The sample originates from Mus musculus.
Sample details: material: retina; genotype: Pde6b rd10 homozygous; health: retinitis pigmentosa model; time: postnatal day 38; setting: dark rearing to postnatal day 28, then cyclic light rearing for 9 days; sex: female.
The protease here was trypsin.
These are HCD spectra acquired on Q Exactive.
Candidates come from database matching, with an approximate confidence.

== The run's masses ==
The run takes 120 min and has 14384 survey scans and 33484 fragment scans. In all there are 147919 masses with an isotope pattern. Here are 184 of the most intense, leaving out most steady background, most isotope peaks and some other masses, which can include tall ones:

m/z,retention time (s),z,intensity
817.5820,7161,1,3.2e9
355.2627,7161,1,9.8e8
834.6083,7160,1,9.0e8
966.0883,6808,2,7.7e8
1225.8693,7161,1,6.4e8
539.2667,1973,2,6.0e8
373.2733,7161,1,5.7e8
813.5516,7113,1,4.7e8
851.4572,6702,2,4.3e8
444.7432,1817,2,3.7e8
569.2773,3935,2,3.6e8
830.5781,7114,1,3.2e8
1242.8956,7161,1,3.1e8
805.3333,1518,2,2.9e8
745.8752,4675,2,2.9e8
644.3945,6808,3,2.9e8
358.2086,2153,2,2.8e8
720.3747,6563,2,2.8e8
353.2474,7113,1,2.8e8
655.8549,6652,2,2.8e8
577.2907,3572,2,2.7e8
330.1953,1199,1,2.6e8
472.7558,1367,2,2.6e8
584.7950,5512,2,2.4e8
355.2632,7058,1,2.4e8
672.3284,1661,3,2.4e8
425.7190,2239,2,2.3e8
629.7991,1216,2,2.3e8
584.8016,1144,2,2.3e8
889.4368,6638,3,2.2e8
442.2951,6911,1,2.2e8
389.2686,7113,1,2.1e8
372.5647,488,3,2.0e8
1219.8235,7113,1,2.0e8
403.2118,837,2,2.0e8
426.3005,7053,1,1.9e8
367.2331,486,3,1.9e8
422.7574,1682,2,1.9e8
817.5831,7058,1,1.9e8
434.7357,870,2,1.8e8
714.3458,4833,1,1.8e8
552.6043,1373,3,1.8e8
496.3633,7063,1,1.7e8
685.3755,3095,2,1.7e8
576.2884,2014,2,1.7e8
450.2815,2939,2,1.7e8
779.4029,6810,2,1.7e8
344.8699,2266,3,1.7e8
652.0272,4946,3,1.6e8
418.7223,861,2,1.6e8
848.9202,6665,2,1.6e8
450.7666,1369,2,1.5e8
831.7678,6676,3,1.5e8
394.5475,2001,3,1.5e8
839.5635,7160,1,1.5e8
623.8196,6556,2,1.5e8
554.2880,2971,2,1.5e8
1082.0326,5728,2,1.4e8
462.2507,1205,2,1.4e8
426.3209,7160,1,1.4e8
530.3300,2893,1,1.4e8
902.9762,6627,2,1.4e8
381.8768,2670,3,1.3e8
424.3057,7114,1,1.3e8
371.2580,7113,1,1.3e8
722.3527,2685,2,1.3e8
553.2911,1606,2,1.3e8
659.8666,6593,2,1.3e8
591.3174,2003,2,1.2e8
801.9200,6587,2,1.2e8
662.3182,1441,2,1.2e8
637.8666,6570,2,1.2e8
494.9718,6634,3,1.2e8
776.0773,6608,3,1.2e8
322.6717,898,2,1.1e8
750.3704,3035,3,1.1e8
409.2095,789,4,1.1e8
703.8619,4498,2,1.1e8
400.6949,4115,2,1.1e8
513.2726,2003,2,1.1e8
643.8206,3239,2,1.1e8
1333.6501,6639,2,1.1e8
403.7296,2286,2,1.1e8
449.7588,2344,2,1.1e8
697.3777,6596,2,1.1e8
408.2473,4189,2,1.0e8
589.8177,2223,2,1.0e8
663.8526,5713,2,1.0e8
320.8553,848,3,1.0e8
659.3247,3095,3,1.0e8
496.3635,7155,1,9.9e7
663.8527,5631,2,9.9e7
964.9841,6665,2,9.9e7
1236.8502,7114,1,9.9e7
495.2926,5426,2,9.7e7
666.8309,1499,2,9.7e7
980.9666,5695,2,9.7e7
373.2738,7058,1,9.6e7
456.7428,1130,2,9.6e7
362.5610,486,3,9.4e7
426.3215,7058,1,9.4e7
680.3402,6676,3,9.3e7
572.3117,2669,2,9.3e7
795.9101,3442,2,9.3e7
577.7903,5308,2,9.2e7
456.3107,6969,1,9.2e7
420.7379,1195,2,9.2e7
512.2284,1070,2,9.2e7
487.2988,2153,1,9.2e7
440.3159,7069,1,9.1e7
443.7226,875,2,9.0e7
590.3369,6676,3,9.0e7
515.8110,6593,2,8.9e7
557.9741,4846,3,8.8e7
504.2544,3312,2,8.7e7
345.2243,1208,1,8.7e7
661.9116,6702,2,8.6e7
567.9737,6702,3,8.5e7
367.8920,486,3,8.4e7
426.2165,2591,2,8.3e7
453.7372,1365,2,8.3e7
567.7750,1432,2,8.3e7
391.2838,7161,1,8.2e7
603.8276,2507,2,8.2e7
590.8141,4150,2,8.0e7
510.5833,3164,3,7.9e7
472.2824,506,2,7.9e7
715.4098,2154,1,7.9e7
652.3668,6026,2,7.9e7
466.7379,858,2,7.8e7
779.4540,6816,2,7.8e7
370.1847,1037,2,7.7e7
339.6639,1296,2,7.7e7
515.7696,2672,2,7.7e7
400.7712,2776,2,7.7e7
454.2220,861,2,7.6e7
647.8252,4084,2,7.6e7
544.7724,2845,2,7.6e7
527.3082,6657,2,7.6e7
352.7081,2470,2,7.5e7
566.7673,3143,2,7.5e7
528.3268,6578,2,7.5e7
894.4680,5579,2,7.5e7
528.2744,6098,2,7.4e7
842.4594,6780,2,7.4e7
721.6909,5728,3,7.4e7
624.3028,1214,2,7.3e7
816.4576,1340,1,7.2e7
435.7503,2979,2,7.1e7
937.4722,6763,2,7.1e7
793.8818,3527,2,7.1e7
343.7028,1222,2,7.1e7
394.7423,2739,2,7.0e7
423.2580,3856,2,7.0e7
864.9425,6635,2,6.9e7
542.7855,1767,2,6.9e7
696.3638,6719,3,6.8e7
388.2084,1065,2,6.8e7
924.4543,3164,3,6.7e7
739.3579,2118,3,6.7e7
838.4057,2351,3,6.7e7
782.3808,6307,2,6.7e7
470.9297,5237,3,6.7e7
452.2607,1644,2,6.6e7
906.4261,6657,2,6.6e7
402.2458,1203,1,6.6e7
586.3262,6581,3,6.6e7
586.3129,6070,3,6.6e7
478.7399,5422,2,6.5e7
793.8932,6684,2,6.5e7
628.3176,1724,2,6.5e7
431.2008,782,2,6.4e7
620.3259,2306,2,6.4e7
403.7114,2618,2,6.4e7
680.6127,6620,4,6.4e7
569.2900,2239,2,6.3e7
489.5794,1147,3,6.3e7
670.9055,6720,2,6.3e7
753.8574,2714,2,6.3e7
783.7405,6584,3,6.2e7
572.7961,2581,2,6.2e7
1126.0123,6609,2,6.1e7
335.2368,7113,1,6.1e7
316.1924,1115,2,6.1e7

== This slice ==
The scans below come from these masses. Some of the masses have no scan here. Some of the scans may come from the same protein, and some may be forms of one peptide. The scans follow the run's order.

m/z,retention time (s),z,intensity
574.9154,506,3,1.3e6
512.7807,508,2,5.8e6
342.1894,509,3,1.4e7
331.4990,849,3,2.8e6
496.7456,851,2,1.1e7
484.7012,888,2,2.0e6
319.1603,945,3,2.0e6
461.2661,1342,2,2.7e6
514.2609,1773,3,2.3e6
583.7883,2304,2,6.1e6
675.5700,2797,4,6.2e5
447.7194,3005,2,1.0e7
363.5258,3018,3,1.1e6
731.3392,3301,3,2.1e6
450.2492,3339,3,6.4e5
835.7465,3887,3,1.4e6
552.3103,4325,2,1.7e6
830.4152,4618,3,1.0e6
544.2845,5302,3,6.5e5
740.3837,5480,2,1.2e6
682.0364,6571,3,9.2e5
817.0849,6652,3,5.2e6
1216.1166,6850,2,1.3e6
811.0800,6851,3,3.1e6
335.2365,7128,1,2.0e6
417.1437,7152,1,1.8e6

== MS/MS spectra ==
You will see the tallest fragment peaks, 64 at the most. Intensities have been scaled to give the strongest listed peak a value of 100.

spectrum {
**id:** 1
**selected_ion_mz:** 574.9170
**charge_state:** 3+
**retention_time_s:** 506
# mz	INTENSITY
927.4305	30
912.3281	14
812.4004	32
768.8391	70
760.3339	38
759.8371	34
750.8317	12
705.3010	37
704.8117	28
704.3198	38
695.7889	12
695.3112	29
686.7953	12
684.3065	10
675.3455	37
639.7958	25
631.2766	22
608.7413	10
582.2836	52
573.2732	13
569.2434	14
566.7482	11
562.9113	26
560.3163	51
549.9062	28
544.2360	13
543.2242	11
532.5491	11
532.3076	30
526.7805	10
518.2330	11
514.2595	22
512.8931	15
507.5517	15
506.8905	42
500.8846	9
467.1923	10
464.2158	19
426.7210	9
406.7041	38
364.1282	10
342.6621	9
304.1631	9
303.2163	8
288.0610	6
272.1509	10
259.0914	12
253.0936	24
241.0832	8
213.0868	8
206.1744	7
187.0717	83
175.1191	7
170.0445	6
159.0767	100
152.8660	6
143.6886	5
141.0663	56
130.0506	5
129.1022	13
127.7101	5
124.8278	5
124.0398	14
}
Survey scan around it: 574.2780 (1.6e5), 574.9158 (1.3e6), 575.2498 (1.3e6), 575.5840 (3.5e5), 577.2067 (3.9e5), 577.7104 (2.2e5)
Top hit: GEEEDHVDHDQERK (high)
Protein: AP-3 complex subunit delta-1 (Ap3d1, O54774)
Fragment matches:
303.2163 → y2
560.3163 → y4
675.3455 → y5
812.4004 → y6
406.7041 → y6^2+
927.4305 → y7
464.2158 → y7^2+
582.2836 → y9^2+
639.7958 → y10^2+
704.3198 → y11^2+
768.8391 → y12^2+
512.8931 → y12^3+
187.0717 → b2
129.1022 → y1-H2O
272.1509 → y4-NH3^2+
573.2732 → y9-H2O^2+
631.2766 → y10-NH3^2+
695.3112 → y11-H2O^2+
759.8371 → y12-H2O^2+
760.3339 → y12-NH3^2+
159.0767 → a2
569.2434 → precursor-NH3^3+
241.0832 → internal EE-H2O
253.0936 → internal DH
259.0914 → internal EE
467.1923 → internal DHVD

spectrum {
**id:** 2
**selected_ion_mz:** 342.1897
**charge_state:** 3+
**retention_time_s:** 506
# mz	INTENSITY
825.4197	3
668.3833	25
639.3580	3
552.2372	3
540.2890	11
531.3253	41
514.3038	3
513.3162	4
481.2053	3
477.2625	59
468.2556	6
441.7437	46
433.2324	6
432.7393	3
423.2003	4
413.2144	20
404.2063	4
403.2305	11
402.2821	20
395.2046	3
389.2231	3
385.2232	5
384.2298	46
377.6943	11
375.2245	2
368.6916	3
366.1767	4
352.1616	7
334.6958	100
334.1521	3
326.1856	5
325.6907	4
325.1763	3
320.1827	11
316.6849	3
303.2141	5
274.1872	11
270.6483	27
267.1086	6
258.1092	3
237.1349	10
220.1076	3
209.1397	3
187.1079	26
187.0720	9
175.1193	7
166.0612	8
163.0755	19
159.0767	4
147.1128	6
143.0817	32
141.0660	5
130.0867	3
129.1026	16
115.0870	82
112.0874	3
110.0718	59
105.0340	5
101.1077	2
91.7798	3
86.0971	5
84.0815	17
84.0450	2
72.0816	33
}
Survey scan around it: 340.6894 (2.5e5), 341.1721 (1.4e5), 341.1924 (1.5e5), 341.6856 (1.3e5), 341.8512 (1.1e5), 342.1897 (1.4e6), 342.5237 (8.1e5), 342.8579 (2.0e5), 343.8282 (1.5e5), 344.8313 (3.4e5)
Top hit: AADVHEVRK (high)
Protein: Pyruvate kinase PKM (Pkm, P52480)
Fragment matches:
147.1128 → y1
303.2141 → y2
402.2821 → y3
531.3253 → y4
668.3833 → y5
334.6958 → y5^2+
384.2298 → y6^2+
441.7437 → y7^2+
477.2625 → y8^2+
143.0817 → b2
258.1092 → b3
129.1026 → y1-H2O
130.0867 → y1-NH3
513.3162 → y4-H2O
514.3038 → y4-NH3
325.6907 → y5-H2O^2+
326.1856 → y5-NH3^2+
375.2245 → y6-H2O^2+
432.7393 → y7-H2O^2+
433.2324 → y7-NH3^2+
468.2556 → y8-H2O^2+
115.0870 → a2
159.0767 → internal AD-CO
187.0720 → internal AD
209.1397 → internal VH-CO
237.1349 → internal VH
267.1086 → internal HE
352.1616 → internal DVH
366.1767 → internal VHE
423.2003 → internal ADVH
481.2053 → internal DVHE
72.0816 → V immonium
84.0450 → E-H2O immonium
84.0815 → K-NH3 immonium
101.1077 → K immonium
110.0718 → H immonium
112.0874 → R-NH3 immonium

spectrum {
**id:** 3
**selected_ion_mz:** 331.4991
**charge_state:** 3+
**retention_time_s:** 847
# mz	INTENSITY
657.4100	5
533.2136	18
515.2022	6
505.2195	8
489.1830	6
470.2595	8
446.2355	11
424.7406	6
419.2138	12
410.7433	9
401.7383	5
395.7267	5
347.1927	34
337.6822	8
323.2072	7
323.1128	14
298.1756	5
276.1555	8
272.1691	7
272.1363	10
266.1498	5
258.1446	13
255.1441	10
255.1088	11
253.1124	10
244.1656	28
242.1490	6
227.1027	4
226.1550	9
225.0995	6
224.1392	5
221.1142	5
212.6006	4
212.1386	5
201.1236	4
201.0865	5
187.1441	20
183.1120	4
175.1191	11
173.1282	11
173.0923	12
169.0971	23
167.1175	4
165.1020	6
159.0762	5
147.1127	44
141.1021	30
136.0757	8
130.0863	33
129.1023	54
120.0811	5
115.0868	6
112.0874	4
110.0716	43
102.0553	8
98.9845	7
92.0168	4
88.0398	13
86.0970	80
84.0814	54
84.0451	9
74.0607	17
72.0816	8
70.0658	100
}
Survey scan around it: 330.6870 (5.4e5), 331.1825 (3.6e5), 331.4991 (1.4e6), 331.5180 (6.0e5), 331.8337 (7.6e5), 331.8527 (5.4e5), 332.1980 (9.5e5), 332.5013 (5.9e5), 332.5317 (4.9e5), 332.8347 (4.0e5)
Top hit: DRC(cam)TLAEK (high)
Protein: Cofilin-1 (Cfl1, P18760)
Fragment matches:
147.1127 → y1
74.0607 → y1^2+
276.1555 → y2
347.1927 → y3
272.1363 → b2
533.2136 → b4
129.1023 → y1-H2O
130.0863 → y1-NH3
258.1446 → y2-H2O
255.1088 → b2-NH3
515.2022 → b4-H2O
88.0398 → a1
505.2195 → a4
84.0451 → E-H2O immonium
84.0814 → K-NH3 immonium
86.0970 → L/I immonium
102.0553 → E immonium
112.0874 → R-NH3 immonium

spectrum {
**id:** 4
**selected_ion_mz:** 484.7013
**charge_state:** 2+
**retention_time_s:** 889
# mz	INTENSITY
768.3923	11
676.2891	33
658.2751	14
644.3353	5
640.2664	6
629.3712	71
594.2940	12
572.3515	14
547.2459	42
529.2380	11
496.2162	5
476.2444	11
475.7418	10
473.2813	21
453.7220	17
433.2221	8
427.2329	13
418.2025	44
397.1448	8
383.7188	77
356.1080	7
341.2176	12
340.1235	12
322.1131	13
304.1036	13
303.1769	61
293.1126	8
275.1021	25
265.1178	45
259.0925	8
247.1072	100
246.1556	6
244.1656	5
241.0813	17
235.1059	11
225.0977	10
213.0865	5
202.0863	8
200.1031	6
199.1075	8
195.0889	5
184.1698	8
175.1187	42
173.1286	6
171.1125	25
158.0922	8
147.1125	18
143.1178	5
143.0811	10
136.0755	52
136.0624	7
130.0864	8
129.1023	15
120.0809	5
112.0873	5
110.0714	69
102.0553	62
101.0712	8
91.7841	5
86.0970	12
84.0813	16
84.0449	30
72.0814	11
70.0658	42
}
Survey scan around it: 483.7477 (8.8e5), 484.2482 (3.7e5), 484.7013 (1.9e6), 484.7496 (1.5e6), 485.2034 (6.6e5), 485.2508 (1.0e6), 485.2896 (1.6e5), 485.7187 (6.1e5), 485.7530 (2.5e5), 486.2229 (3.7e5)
Top hit: EYEEDGAR (high)
Protein: Alpha-centractin (Actr1a, P61164)
Fragment matches:
175.1187 → y1
246.1556 → y2
303.1769 → y3
418.2025 → y4
547.2459 → y5
676.2891 → y6
293.1126 → b2
158.0922 → y1-NH3
529.2380 → y5-H2O
658.2751 → y6-H2O
275.1021 → b2-H2O
102.0553 → a1
265.1178 → a2
84.0449 → E-H2O immonium
112.0873 → R-NH3 immonium
136.0755 → Y immonium

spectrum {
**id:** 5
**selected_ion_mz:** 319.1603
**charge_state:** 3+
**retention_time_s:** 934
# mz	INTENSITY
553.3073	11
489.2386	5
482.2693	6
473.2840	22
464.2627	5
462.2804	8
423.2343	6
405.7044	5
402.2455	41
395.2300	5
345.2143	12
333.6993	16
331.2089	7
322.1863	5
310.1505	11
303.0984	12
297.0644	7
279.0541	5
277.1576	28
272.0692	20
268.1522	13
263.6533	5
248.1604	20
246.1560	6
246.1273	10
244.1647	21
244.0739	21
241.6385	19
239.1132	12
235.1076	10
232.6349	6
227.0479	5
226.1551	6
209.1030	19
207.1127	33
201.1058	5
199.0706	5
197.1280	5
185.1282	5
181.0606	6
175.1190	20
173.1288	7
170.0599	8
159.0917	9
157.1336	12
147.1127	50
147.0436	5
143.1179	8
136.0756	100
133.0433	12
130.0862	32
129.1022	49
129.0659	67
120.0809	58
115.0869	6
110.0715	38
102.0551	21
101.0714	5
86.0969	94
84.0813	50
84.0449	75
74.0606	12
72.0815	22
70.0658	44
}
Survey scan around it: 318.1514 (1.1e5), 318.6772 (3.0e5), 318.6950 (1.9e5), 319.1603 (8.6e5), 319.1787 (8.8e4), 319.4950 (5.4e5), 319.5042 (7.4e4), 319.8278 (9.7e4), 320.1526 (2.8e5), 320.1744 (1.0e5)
Top hit: EC(cam)LAHTPK (high)
Protein: Glutathione S-transferase omega-1 (Gsto1, O09131)
Fragment matches:
147.1127 → y1
74.0606 → y1^2+
244.1647 → y2
345.2143 → y3
482.2693 → y4
241.6385 → y4^2+
553.3073 → y5
277.1576 → y5^2+
333.6993 → y6^2+
129.1022 → y1-H2O
130.0862 → y1-NH3
226.1551 → y2-H2O
464.2627 → y4-H2O
232.6349 → y4-H2O^2+
268.1522 → y5-H2O^2+
272.0692 → b2-H2O
102.0551 → a1
310.1505 → internal AHT
322.1863 → internal LAH
423.2343 → internal LAHT
70.0658 → P immonium
84.0449 → E-H2O immonium
84.0813 → K-NH3 immonium
86.0969 → L/I immonium
110.0715 → H immonium
133.0433 → C(cam) immonium

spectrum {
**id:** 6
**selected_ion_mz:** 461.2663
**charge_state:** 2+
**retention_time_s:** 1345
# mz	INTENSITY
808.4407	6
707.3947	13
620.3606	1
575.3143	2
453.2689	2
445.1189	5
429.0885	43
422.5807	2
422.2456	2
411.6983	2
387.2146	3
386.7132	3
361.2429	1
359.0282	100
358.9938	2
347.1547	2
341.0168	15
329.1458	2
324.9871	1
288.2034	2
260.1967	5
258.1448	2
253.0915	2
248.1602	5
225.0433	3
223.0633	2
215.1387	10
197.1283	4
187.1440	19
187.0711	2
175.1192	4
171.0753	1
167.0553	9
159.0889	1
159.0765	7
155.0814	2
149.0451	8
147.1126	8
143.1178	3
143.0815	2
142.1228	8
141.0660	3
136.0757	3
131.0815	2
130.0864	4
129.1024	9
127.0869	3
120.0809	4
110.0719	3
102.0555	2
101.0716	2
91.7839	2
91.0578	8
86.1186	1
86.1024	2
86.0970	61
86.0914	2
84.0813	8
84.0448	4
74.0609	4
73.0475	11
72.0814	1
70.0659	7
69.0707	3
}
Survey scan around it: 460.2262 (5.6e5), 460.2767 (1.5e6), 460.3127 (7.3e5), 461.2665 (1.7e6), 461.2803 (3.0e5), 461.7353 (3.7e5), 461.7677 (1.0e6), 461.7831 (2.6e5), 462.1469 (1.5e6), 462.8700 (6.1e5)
Top hit: ITSSATITK (high)
Protein: Keratin, type II cytoskeletal 4 (Krt4, P07744) (or a close relative), a common contaminant
Fragment matches:
147.1126 → y1
248.1602 → y2
361.2429 → y3
620.3606 → y6
707.3947 → y7
808.4407 → y8
215.1387 → b2
129.1024 → y1-H2O
130.0864 → y1-NH3
197.1283 → b2-H2O
187.1440 → a2
347.1547 → internal TSSA
74.0609 → T immonium
84.0813 → K-NH3 immonium
86.0970 → L/I immonium

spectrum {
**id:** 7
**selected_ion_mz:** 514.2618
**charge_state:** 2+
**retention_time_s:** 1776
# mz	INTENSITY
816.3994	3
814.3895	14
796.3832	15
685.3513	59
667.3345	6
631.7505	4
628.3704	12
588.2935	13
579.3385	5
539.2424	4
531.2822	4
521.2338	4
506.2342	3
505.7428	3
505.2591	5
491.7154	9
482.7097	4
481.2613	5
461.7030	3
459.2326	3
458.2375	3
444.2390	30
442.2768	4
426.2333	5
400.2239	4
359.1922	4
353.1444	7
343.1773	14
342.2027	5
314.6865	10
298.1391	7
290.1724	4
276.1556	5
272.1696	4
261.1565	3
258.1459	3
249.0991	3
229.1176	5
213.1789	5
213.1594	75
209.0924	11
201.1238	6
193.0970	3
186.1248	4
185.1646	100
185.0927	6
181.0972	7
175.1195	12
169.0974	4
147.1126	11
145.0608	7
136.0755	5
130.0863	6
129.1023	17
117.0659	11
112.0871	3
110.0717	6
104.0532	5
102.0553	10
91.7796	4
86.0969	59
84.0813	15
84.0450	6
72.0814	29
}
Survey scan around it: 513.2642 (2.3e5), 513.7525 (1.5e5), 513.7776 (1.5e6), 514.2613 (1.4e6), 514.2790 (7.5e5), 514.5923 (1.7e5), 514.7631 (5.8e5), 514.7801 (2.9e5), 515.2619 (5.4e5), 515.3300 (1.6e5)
Top hit: NVEGPEGLGR (very low) / NVEPGEGLGR (very low)
The peaks leave doubt about the order of one residue pair.
Protein: Rap guanine nucleotide exchange factor-like 1 (Rapgefl1, Q68EF8), if the peptide is right
Fragment matches (best match):
175.1195 → y1
531.2822 → y5
685.3513 → y7
343.1773 → y7^2+
814.3895 → y8
796.3832 → b8
667.3345 → y7-H2O
186.1248 → a2
505.2591 → precursor-H2O^2+
505.7428 → precursor-NH3^2+
72.0814 → V immonium
86.0969 → L/I immonium
102.0553 → E immonium
112.0871 → R-NH3 immonium

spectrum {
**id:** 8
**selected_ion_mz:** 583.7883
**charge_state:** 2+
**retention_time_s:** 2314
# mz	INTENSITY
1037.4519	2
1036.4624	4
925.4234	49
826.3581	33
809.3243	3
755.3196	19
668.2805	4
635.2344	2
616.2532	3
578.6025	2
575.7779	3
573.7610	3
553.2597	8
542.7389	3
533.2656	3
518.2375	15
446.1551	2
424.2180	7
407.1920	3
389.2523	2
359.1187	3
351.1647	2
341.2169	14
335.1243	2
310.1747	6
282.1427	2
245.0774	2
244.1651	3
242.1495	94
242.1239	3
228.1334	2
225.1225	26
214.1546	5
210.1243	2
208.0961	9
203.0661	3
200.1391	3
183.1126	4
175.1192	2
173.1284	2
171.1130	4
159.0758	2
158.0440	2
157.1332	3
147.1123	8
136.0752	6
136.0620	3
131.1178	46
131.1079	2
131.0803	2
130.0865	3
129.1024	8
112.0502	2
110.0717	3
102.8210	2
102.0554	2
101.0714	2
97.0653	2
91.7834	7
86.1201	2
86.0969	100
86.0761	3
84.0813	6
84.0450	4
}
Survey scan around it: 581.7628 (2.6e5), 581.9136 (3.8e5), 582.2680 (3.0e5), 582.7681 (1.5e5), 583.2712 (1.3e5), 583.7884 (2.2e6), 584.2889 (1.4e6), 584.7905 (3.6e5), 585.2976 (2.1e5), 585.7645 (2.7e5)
Top hit: LQVASDENYK (high)
Protein: Spectrin alpha chain, non-erythrocytic 1 (Sptan1, P16546)
Fragment matches:
147.1123 → y1
310.1747 → y2
424.2180 → y3
553.2597 → y4
668.2805 → y5
755.3196 → y6
826.3581 → y7
925.4234 → y8
242.1495 → b2
341.2169 → b3
129.1024 → y1-H2O
130.0865 → y1-NH3
407.1920 → y3-NH3
809.3243 → y7-NH3
1036.4624 → y9-NH3
518.2375 → y9-H2O^2+
225.1225 → b2-NH3
214.1546 → a2
131.0803 → internal AS-CO
159.0758 → internal AS
171.1130 → internal VA
200.1391 → internal QV-CO
203.0661 → internal SD
228.1334 → internal QV
245.0774 → internal DE
359.1187 → internal DEN
84.0450 → E-H2O immonium
84.0813 → K-NH3 immonium
86.0969 → L/I immonium
101.0714 → Q immonium
102.0554 → E immonium
136.0752 → Y immonium

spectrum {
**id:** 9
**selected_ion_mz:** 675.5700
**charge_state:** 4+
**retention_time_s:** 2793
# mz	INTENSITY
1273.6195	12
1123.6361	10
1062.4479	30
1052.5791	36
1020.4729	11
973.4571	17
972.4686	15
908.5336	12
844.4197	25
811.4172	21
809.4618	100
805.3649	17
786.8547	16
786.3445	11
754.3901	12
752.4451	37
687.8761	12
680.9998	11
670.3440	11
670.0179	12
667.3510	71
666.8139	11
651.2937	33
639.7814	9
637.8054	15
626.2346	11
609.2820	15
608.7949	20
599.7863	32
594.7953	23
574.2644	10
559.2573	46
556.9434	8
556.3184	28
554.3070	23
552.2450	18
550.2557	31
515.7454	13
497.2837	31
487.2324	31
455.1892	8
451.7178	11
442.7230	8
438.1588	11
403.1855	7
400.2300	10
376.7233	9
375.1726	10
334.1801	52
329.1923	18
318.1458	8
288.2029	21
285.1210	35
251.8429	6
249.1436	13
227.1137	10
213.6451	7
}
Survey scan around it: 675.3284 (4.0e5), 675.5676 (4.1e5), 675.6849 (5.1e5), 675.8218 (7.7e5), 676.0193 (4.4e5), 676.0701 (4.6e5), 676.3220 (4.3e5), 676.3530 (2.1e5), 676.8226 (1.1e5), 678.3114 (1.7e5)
Top hit: GFP(ox)GNP(ox)GPP(ox)GSP(ox)GAAGHQGAIGSP(ox)GPAGPR (very low)
Protein: Collagen alpha-1(III) chain (Col3a1, P08121), if the peptide is right
Fragment matches:
329.1923 → y3
400.2300 → y4
497.2837 → y5
249.1436 → y5^2+
554.3070 → y6
667.3510 → y7
334.1801 → y7^2+
754.3901 → y8
811.4172 → y9
972.4686 → y22^2+
680.9998 → y23^3+
318.1458 → b3
375.1726 → b4
973.4571 → b22^2+
285.1210 → internal P(ox)GN
455.1892 → internal P(ox)GNP(ox)G
552.2450 → internal P(ox)GNP(ox)GP

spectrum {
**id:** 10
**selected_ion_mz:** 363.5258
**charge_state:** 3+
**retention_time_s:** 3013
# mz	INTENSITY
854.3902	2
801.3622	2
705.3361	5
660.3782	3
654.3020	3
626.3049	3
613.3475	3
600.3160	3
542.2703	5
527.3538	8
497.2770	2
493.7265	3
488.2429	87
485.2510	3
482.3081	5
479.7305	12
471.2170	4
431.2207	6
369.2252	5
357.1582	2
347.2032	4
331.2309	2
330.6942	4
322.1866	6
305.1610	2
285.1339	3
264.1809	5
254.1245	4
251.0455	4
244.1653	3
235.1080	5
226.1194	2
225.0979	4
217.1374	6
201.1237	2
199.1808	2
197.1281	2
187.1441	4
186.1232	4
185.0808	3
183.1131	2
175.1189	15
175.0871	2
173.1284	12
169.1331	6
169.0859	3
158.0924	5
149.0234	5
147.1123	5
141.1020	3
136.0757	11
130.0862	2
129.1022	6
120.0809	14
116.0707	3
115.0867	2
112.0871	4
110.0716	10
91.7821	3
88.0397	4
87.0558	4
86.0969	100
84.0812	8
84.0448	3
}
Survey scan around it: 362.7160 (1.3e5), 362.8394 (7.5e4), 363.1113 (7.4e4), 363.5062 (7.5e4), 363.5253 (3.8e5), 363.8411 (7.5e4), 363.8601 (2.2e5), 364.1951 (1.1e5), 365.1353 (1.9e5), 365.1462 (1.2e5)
Top hit: INRYGYFR (high)
Protein: Transmembrane glycoprotein NMB (Gpnmb, Q99P91)
Fragment matches:
175.1189 → y1
322.1866 → y2
485.2510 → y3
542.2703 → y4
705.3361 → y5
431.2207 → y6^2+
488.2429 → y7^2+
158.0924 → y1-NH3
305.1610 → y2-NH3
479.7305 → y7-NH3^2+
86.0969 → L/I immonium
87.0558 → N immonium
112.0871 → R-NH3 immonium
120.0809 → F immonium
136.0757 → Y immonium

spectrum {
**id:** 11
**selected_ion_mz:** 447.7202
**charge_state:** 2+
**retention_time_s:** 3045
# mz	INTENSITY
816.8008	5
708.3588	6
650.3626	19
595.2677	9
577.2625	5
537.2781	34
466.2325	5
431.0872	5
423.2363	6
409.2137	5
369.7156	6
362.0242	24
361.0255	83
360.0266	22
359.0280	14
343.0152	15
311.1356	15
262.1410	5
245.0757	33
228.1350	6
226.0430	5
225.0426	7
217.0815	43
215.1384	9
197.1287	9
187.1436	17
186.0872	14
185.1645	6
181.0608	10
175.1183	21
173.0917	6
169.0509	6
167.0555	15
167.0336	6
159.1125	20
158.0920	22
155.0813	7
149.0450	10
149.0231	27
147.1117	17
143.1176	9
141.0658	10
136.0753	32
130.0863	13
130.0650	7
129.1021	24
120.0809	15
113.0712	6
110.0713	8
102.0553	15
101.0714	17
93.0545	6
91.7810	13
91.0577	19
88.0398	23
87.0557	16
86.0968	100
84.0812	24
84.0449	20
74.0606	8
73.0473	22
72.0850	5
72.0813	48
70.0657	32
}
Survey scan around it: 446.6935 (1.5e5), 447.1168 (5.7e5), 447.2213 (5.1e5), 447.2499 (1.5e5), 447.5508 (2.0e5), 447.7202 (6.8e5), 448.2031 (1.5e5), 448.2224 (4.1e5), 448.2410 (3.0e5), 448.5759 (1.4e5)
Top hit: DEINFTR (fairly high)
Protein: Keratin, type II cytoskeletal 4 (Krt4, P07744) (or a close relative), a common contaminant
Fragment matches:
175.1183 → y1
423.2363 → y3
537.2781 → y4
650.3626 → y5
245.0757 → b2
158.0920 → y1-NH3
88.0398 → a1
217.0815 → a2
74.0606 → T immonium
84.0449 → E-H2O immonium
86.0968 → L/I immonium
87.0557 → N immonium
102.0553 → E immonium
120.0809 → F immonium

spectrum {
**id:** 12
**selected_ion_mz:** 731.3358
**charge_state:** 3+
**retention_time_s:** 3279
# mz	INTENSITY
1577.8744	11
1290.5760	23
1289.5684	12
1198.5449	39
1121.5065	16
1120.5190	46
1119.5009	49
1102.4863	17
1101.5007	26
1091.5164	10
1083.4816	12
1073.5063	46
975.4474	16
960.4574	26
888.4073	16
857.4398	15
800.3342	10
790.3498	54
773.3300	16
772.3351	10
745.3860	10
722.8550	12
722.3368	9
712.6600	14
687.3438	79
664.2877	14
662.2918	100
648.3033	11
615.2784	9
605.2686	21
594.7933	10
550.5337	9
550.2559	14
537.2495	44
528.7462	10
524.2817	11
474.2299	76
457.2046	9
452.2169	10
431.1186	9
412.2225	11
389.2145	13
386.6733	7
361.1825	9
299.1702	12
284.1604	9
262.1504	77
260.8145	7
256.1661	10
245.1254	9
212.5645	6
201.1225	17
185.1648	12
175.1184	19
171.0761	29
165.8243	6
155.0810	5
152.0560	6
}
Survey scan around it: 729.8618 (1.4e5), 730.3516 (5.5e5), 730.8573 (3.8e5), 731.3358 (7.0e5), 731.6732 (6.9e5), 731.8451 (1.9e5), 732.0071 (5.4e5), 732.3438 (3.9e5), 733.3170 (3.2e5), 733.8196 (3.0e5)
Top hit: GPAGPP(ox)GPP(ox)GASGSP(ox)GLQGMP(ox)GER (very low)
Protein: Collagen alpha-1(III) chain (Col3a1, P08121), if the peptide is right
Fragment matches:
175.1184 → y1
361.1825 → y3
474.2299 → y4
605.2686 → y5
662.2918 → y6
790.3498 → y7
452.2169 → y8^2+
960.4574 → y9
1073.5063 → y10
537.2495 → y10^2+
155.0810 → b2
550.2559 → b7
888.4073 → b11
975.4474 → b12
1119.5009 → b14
1289.5684 → b16
457.2046 → y4-NH3
772.3351 → y7-H2O
773.3300 → y7-NH3
386.6733 → y7-H2O^2+
528.7462 → y10-NH3^2+
1101.5007 → b14-H2O
171.0761 → internal P(ox)G
284.1604 → internal P(ox)GL
299.1702 → internal GLQ

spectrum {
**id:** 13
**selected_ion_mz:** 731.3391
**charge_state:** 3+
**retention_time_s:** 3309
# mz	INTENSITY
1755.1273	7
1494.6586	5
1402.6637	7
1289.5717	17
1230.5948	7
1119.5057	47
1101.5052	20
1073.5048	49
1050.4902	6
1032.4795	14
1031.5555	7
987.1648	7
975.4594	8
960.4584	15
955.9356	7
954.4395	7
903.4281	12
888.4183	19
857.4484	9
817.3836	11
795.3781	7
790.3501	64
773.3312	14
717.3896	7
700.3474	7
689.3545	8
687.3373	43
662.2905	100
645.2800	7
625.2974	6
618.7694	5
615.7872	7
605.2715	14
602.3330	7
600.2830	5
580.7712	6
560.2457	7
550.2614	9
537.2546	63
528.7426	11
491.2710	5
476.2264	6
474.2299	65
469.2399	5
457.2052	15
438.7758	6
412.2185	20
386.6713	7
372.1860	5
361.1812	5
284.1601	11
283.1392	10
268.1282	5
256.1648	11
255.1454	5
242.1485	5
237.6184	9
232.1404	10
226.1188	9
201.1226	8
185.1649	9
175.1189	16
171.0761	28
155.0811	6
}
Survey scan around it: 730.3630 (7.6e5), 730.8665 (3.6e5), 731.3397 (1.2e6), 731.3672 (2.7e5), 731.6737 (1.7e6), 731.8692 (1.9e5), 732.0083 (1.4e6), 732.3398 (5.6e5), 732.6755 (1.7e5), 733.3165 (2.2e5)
Top hit: GPAGPP(ox)GPP(ox)GASGSP(ox)GLQGMP(ox)GER (medium)
Protein: Collagen alpha-1(III) chain (Col3a1, P08121), if the peptide is right
Fragment matches:
175.1189 → y1
361.1812 → y3
474.2299 → y4
237.6184 → y4^2+
605.2715 → y5
662.2905 → y6
790.3501 → y7
903.4281 → y8
960.4584 → y9
1073.5048 → y10
537.2546 → y10^2+
580.7712 → y11^2+
155.0811 → b2
226.1188 → b3
283.1392 → b4
550.2614 → b7
817.3836 → b10
888.4183 → b11
975.4594 → b12
1032.4795 → b13
1119.5057 → b14
1289.5717 → b16
1402.6637 → b17
457.2052 → y4-NH3
773.3312 → y7-NH3
386.6713 → y7-H2O^2+
528.7426 → y10-NH3^2+
600.2830 → y12-H2O^2+
1101.5052 → b14-H2O
255.1454 → a4
171.0761 → internal P(ox)G
242.1485 → internal LQ
268.1282 → internal GPP(ox)
284.1601 → internal P(ox)GL
412.2185 → internal P(ox)GLQ
469.2399 → internal P(ox)GLQG

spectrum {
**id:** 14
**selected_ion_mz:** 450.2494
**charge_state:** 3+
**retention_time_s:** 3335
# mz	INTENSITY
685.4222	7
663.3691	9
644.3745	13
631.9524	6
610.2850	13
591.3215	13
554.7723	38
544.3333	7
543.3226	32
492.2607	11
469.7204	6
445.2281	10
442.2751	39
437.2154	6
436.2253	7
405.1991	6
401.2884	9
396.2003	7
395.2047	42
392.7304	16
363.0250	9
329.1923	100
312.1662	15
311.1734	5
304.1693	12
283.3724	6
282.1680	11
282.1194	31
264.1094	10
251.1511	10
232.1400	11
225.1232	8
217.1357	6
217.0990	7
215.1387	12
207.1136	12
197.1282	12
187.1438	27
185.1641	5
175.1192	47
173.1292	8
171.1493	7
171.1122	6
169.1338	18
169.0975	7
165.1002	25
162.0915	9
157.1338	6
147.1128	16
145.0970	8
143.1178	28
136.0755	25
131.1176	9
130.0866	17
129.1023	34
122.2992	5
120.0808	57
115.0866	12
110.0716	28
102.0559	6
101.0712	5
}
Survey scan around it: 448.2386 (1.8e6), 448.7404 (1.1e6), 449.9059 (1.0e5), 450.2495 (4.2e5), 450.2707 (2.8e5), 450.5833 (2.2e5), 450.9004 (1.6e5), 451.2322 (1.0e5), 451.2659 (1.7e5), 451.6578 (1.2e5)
Top hit: SGHLPVNTTLPGR (high)
Protein: RPE-retinal G protein-coupled receptor (Rgr, Q9Z2B3)
Fragment matches:
175.1192 → y1
232.1400 → y2
329.1923 → y3
165.1002 → y3^2+
442.2751 → y4
543.3226 → y5
644.3745 → y6
282.1194 → b3
395.2047 → b4
492.2607 → b5
591.3215 → b6
312.1662 → y3-NH3
264.1094 → b3-H2O
445.2281 → b9-H2O^2+
169.1338 → internal PV-CO
187.1438 → internal TL-CO
197.1282 → internal PV
215.1387 → internal TL
251.1511 → internal HL
311.1734 → internal PVN
110.0716 → H immonium

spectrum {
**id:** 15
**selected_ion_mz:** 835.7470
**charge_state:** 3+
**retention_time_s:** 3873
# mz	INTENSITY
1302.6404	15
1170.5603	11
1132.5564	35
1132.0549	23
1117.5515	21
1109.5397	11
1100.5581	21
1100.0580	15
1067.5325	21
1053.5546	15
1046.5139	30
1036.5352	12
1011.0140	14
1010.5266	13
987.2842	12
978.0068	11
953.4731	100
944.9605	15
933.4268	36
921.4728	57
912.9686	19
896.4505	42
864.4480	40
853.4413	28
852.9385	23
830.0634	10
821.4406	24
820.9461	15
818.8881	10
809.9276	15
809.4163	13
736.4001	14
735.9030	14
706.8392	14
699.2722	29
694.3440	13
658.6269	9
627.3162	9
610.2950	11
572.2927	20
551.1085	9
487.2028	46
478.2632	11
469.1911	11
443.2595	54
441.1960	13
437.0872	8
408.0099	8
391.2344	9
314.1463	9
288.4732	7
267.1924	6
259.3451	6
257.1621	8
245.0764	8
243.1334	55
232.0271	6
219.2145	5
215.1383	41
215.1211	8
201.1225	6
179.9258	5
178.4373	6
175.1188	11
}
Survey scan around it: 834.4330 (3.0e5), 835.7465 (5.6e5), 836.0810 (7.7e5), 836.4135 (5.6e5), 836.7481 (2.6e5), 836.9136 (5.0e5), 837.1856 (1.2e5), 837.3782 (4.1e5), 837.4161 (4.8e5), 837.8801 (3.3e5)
Top hit: LEEDINSSM(ox)TNSTAASRPPVTLR (fairly high)
Protein: Poly(rC)-binding protein 1 (Pcbp1, P60335)
Fragment matches:
175.1188 → y1
735.9030 → y14^2+
809.4163 → y15^2+
852.9385 → y16^2+
896.4505 → y17^2+
953.4731 → y18^2+
1067.5325 → y20^2+
1132.0549 → y21^2+
243.1334 → b2
487.2028 → b4
864.4480 → y17-CH4SO^2+
921.4728 → y18-CH4SO^2+
944.9605 → y18-NH3^2+
1100.0580 → y21-CH4SO^2+
469.1911 → b4-H2O
215.1383 → a2
830.0634 → precursor-NH3^3+
736.4001 → y14^2+ isotope
853.4413 → y16^2+ isotope
1100.5581 → y21-CH4SO^2+ isotope
1132.5564 → y21^2+ isotope

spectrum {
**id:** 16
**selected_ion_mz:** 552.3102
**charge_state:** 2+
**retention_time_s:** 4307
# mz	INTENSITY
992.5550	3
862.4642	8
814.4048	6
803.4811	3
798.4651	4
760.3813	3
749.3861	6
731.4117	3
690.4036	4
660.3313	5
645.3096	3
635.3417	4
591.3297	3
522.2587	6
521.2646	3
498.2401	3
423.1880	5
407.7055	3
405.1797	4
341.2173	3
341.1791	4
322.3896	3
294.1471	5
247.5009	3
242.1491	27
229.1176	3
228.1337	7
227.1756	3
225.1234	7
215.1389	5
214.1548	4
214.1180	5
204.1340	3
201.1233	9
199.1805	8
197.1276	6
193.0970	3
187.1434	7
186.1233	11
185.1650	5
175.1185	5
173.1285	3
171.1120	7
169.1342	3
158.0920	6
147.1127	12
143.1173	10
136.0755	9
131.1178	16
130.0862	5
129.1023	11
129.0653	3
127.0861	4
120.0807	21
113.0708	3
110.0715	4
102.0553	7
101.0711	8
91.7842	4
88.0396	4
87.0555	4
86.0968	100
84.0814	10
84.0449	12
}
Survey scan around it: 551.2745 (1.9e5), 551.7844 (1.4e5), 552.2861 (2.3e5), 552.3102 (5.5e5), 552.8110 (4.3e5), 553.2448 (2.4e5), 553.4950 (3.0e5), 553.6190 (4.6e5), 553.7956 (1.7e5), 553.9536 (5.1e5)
Top hit: LQLNIVEM(ox)K (high)
Protein: N(G),N(G)-dimethylarginine dimethylaminohydrolase 1 (Ddah1, Q9CWS0)
Fragment matches:
147.1127 → y1
294.1471 → y2
423.1880 → y3
522.2587 → y4
635.3417 → y5
749.3861 → y6
862.4642 → y7
242.1491 → b2
129.1023 → y1-H2O
130.0862 → y1-NH3
405.1797 → y3-H2O
798.4651 → y7-CH4SO
225.1234 → b2-NH3
214.1548 → a2
341.2173 → internal LNI
84.0449 → E-H2O immonium
84.0814 → K-NH3 immonium
86.0968 → L/I immonium
87.0555 → N immonium
101.0711 → Q immonium
102.0553 → E immonium

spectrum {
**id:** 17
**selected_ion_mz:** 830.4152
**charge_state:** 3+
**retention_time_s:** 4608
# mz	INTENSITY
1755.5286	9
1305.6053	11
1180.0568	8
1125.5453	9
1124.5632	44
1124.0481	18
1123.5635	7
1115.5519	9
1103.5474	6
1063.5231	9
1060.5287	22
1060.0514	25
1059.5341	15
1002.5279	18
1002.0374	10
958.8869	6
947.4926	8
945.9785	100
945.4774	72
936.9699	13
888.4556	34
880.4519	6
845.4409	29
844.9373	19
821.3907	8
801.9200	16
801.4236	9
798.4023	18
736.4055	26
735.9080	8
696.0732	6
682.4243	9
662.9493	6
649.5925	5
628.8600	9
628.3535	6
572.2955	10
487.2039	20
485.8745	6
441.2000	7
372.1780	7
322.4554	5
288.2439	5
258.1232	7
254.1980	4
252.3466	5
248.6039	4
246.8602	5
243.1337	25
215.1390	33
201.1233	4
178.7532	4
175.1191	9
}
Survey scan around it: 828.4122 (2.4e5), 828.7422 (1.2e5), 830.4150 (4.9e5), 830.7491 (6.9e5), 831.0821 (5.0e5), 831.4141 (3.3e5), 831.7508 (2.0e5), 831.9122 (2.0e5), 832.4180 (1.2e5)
Compared with scan 15, the neutral mass is about 16.00 Da lighter. The peaks in common include scan 15's b2, b4, y1 and y14^2+. Shifted by that mass, divided by the ion's charge: that scan's y15^2+ to 801.4236, y16^2+ to 844.9373, y17^2+ to 888.4556, y18^2+ to 945.4774, y20^2+ to 1059.5341.
Top hit: LEEDINSSMTNSTAASRPPVTLR (high)
Protein: Poly(rC)-binding protein 1 (Pcbp1, P60335)
Fragment matches:
175.1191 → y1
682.4243 → y6
628.3535 → y12^2+
735.9080 → y14^2+
801.4236 → y15^2+
844.9373 → y16^2+
888.4556 → y17^2+
945.4774 → y18^2+
1059.5341 → y20^2+
1124.0481 → y21^2+
243.1337 → b2
372.1780 → b3
487.2039 → b4
936.9699 → y18-NH3^2+
1115.5519 → y21-NH3^2+
1180.0568 → y22-NH3^2+
215.1390 → a2
201.1233 → internal VT
628.8600 → y12^2+ isotope
801.9200 → y15^2+ isotope
845.4409 → y16^2+ isotope
945.9785 → y18^2+ isotope

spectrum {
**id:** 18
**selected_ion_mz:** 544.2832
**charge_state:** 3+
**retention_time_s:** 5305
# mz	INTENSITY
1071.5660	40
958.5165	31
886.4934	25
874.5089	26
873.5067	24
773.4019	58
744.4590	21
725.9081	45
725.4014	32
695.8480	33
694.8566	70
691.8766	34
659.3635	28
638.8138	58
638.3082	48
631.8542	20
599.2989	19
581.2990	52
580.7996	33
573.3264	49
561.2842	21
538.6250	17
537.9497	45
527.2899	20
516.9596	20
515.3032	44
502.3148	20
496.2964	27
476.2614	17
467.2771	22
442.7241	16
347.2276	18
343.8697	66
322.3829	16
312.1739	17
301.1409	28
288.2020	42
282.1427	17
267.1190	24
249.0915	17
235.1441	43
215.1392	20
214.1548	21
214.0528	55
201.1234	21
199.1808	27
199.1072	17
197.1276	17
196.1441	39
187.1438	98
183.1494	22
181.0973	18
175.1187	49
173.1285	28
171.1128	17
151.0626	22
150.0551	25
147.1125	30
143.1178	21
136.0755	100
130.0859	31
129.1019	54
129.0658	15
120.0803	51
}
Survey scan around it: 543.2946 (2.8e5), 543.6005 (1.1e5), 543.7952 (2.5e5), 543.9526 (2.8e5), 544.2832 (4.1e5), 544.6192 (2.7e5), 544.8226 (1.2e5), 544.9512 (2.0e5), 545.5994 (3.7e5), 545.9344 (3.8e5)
Top hit: TM(ox)PTINAINYALHR (high)
Protein: RPE-retinal G protein-coupled receptor (Rgr, Q9Z2B3)
Fragment matches:
175.1187 → y1
312.1739 → y2
496.2964 → y4
659.3635 → y5
773.4019 → y6
886.4934 → y7
1071.5660 → y9
691.8766 → y12^2+
249.0915 → b2
282.1427 → b3-CH4SO
136.0755 → Y immonium

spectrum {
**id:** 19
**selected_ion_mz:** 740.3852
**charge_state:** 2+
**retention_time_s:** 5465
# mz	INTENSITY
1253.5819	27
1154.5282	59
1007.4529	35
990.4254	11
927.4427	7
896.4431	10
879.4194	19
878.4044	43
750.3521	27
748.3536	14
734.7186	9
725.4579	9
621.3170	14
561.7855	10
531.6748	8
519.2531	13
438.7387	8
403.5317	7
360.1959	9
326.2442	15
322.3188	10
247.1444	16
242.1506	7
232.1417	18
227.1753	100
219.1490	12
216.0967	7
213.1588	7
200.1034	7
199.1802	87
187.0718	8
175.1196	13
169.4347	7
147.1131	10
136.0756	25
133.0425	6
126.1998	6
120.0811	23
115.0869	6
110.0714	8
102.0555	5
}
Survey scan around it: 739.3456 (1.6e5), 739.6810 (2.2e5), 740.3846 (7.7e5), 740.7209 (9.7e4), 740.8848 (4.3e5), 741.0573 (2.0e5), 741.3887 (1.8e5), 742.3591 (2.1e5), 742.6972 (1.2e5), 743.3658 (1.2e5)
Top hit: LIVFEQENFQGR (high)
Protein: Beta-crystallin B1 (Crybb1, Q9WVJ5)
Fragment matches:
175.1196 → y1
232.1417 → y2
360.1959 → y3
621.3170 → y5
750.3521 → y6
878.4044 → y7
1007.4529 → y8
1154.5282 → y9
1253.5819 → y10
227.1753 → b2
326.2442 → b3
990.4254 → y8-NH3
199.1802 → a2
213.1588 → internal IV
219.1490 → internal VF-CO
247.1444 → internal VF
102.0555 → E immonium
120.0811 → F immonium

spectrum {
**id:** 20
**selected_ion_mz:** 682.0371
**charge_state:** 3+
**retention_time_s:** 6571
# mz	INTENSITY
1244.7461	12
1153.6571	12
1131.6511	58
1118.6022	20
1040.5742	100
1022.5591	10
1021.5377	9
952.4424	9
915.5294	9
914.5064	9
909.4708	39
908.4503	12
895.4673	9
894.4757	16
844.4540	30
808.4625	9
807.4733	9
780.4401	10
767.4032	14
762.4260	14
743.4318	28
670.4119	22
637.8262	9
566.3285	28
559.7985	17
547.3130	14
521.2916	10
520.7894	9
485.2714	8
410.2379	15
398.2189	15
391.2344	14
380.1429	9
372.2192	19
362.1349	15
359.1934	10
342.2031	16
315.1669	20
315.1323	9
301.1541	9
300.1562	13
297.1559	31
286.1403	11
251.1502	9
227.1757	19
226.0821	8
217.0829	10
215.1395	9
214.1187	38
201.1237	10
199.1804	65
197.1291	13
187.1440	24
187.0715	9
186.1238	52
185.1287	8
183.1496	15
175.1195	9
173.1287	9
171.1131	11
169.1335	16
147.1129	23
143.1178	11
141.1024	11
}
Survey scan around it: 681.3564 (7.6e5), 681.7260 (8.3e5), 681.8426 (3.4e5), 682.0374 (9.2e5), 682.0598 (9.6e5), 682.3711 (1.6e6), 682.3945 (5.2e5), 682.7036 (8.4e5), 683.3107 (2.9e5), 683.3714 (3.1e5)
Top hit: LLDAVDTYIPVPTRDLDK (fairly high)
Protein: Elongation factor Tu, mitochondrial (Tufm, Q8BFR5)
Fragment matches:
147.1129 → y1
844.4540 → y7
1040.5742 → y9
520.7894 → y9^2+
1153.6571 → y10
909.4708 → y16^2+
227.1757 → b2
342.2031 → b3
315.1669 → y5-NH3^2+
1022.5591 → y9-H2O
199.1804 → a2
286.1403 → internal DAV
300.1562 → internal LDA
362.1349 → internal DTY-H2O
380.1429 → internal DTY
521.2916 → y9^2+ isotope

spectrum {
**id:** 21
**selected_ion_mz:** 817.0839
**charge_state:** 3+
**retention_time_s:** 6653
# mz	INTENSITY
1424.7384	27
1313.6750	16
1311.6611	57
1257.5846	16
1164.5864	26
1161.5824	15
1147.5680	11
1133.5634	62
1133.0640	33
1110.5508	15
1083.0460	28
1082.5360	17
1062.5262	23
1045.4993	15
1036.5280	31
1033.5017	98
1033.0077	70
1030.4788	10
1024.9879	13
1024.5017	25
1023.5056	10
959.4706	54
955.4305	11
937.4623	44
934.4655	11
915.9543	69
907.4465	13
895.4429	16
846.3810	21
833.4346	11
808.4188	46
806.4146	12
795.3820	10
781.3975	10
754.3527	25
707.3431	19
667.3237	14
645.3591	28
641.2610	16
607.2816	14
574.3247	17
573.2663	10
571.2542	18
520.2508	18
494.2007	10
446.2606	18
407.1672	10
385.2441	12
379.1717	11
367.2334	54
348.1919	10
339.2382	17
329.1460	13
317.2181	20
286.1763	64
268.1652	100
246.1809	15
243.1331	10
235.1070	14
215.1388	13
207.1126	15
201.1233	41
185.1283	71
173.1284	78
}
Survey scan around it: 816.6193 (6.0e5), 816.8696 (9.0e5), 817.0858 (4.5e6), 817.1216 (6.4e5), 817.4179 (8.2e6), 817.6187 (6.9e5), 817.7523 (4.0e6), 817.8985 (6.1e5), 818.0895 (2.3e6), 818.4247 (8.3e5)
Top hit: AITVFSPDGHLFQVEYAQEAVK (high)
Protein: Proteasome subunit alpha type-7 (Psma7, Q9Z2U0) (or a close relative)
Fragment matches:
246.1809 → y2
317.2181 → y3
446.2606 → y4
574.3247 → y5
645.3591 → y6
808.4188 → y7
937.4623 → y8
1036.5280 → y9
1164.5864 → y10
1311.6611 → y11
1424.7384 → y12
781.3975 → y13^2+
915.9543 → y16^2+
959.4706 → y17^2+
1033.0077 → y18^2+
1082.5360 → y19^2+
1133.0640 → y20^2+
185.1283 → b2
286.1763 → b3
385.2441 → b4
1147.5680 → y10-NH3
907.4465 → y16-NH3^2+
268.1652 → b3-H2O
367.2334 → b4-H2O
173.1284 → internal TV-CO
201.1233 → internal TV
207.1126 → internal FS-CO
215.1388 → internal IT
235.1070 → internal FS
329.1460 → internal AQE
348.1919 → internal TVF
407.1672 → internal PDGH
520.2508 → internal PDGHL
667.3237 → internal PDGHLF
1033.5017 → y18^2+ isotope
1083.0460 → y19^2+ isotope
1133.5634 → y20^2+ isotope

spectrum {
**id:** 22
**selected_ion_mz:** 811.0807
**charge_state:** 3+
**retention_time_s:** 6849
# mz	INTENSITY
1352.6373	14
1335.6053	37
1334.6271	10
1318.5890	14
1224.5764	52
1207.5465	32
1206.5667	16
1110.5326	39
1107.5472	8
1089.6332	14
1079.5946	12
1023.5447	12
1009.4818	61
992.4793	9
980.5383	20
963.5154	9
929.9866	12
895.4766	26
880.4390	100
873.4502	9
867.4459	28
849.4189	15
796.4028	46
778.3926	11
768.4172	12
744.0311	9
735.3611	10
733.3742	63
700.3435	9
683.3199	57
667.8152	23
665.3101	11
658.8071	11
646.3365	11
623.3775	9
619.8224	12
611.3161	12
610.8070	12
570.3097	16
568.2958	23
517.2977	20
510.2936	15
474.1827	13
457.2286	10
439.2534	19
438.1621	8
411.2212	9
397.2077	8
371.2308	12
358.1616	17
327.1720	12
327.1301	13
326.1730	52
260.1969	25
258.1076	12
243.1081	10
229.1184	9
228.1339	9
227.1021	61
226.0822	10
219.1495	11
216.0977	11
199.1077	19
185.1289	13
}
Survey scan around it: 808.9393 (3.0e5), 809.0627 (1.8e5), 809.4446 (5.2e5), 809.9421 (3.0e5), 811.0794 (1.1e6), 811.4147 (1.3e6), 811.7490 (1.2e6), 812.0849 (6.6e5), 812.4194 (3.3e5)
Top hit: LAPEVLEDLVQNTEFSEQELK (high)
Protein: Hippocalcin-like protein 4 (Hpcal4, Q8BGZ1)
Fragment matches:
260.1969 → y2
517.2977 → y4
646.3365 → y5
733.3742 → y6
880.4390 → y7
1009.4818 → y8
1110.5326 → y9
1224.5764 → y10
1352.6373 → y11
185.1289 → b2
411.2212 → b4
510.2936 → b5
623.3775 → b6
867.4459 → b8
980.5383 → b9
1079.5946 → b10
371.2308 → y3-H2O
1206.5667 → y10-H2O
1207.5465 → y10-NH3
1334.6271 → y11-H2O
1335.6053 → y11-NH3
667.8152 → y11-H2O^2+
199.1077 → internal PE-CO
216.0977 → internal NT
227.1021 → internal PE
228.1339 → internal VQ
229.1184 → internal EV
243.1081 → internal QN
258.1076 → internal EQ
326.1730 → internal PEV
358.1616 → internal LED
397.2077 → internal APEV
439.2534 → internal PEVL
457.2286 → internal VLED
474.1827 → internal SEQE
568.2958 → internal PEVLE

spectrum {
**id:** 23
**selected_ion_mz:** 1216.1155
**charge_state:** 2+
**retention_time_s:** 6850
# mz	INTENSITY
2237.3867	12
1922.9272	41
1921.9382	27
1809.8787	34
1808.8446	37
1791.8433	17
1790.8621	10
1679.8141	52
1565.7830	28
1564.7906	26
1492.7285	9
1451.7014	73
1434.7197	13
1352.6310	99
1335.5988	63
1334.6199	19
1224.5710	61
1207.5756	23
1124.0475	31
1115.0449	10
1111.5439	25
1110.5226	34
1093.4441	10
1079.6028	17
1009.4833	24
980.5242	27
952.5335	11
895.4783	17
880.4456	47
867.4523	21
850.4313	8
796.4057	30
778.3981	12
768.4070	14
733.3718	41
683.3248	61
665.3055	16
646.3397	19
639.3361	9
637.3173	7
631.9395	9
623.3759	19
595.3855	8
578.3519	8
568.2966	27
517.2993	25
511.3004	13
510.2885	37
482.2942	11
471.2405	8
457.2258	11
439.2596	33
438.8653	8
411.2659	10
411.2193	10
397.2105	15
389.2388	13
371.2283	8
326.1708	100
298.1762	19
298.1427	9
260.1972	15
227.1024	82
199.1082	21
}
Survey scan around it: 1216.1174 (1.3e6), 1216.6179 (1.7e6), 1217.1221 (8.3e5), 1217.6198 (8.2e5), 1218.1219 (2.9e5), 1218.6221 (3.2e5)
Same neutral mass as scan 22, at another charge and at about the same time. Shared peaks include that scan's y4, y5, y6, y7, y8, y9, y10 and y11.
Top hit: LAPEVLEDLVQNTEFSEQELK (high)
Protein: Hippocalcin-like protein 4 (Hpcal4, Q8BGZ1)
Fragment matches:
260.1972 → y2
389.2388 → y3
517.2993 → y4
646.3397 → y5
733.3718 → y6
880.4456 → y7
1009.4833 → y8
1110.5226 → y9
1224.5710 → y10
1352.6310 → y11
1451.7014 → y12
1564.7906 → y13
1679.8141 → y14
1808.8446 → y15
1921.9382 → y16
1124.0475 → y19^2+
411.2193 → b4
510.2885 → b5
623.3759 → b6
867.4523 → b8
980.5242 → b9
1079.6028 → b10
371.2283 → y3-H2O
1334.6199 → y11-H2O
1335.5988 → y11-NH3
1790.8621 → y15-H2O
1791.8433 → y15-NH3
1115.0449 → y19-H2O^2+
482.2942 → a5
952.5335 → a9
199.1082 → internal PE-CO
227.1024 → internal PE
326.1708 → internal PEV
397.2105 → internal APEV
457.2258 → internal VLED
568.2966 → internal PEVLE
683.3248 → internal PEVLED
1565.7830 → y13 isotope
1922.9272 → y16 isotope

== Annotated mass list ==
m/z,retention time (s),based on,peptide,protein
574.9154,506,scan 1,GEEEDHVDHDQERK,Ap3d1
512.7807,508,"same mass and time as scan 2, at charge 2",AADVHEVRK,Pkm
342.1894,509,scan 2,AADVHEVRK,Pkm
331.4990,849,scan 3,DRC(cam)TLAEK,Cfl1
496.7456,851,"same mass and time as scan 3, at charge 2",DRC(cam)TLAEK,Cfl1
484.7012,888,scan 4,EYEEDGAR,Actr1a
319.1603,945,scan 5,EC(cam)LAHTPK,Gsto1
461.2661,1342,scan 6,ITSSATITK,"Krt4 (or a close relative), a contaminant"
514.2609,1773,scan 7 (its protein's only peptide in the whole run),NVEGPEGLGR (only a guess),"Rapgefl1, if the peptide is right (rests on one peptide)"
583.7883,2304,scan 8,LQVASDENYK,Sptan1
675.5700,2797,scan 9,GFP(ox)GNP(ox)GPP(ox)GSP(ox)GAAGHQGAIGSP(ox)GPAGPR (only a guess),"Col3a1, if the peptide is right"
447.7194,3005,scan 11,DEINFTR,"Krt4 (or a close relative), a contaminant"
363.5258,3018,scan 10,INRYGYFR,Gpnmb
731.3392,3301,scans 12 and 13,GPAGPP(ox)GPP(ox)GASGSP(ox)GLQGMP(ox)GER (uncertain),"Col3a1, if the peptide is right"
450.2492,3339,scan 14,SGHLPVNTTLPGR,Rgr
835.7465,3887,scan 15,LEEDINSSM(ox)TNSTAASRPPVTLR,Pcbp1
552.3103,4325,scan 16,LQLNIVEM(ox)K,Ddah1
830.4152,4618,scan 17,LEEDINSSMTNSTAASRPPVTLR,Pcbp1
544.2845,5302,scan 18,TM(ox)PTINAINYALHR,Rgr
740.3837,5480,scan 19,LIVFEQENFQGR,Crybb1
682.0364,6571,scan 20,LLDAVDTYIPVPTRDLDK,Tufm
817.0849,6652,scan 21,AITVFSPDGHLFQVEYAQEAVK,Psma7 (or a close relative)
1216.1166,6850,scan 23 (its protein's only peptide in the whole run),LAPEVLEDLVQNTEFSEQELK,Hpcal4 (rests on one peptide)
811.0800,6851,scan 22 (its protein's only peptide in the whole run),LAPEVLEDLVQNTEFSEQELK,Hpcal4 (rests on one peptide)
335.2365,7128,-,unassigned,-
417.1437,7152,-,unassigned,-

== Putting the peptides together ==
- Scans 6 and 11: 2 peptides of Keratin, type II cytoskeletal 4 (Krt4, P07744), a common contaminant. These scans cover residues 276-282 and 513-521 of its 525 residues.
- Scans 14 and 18: 2 peptides of RPE-retinal G protein-coupled receptor (Rgr, Q9Z2B3). These scans cover residues 206-218 and 256-269 of its 291 residues.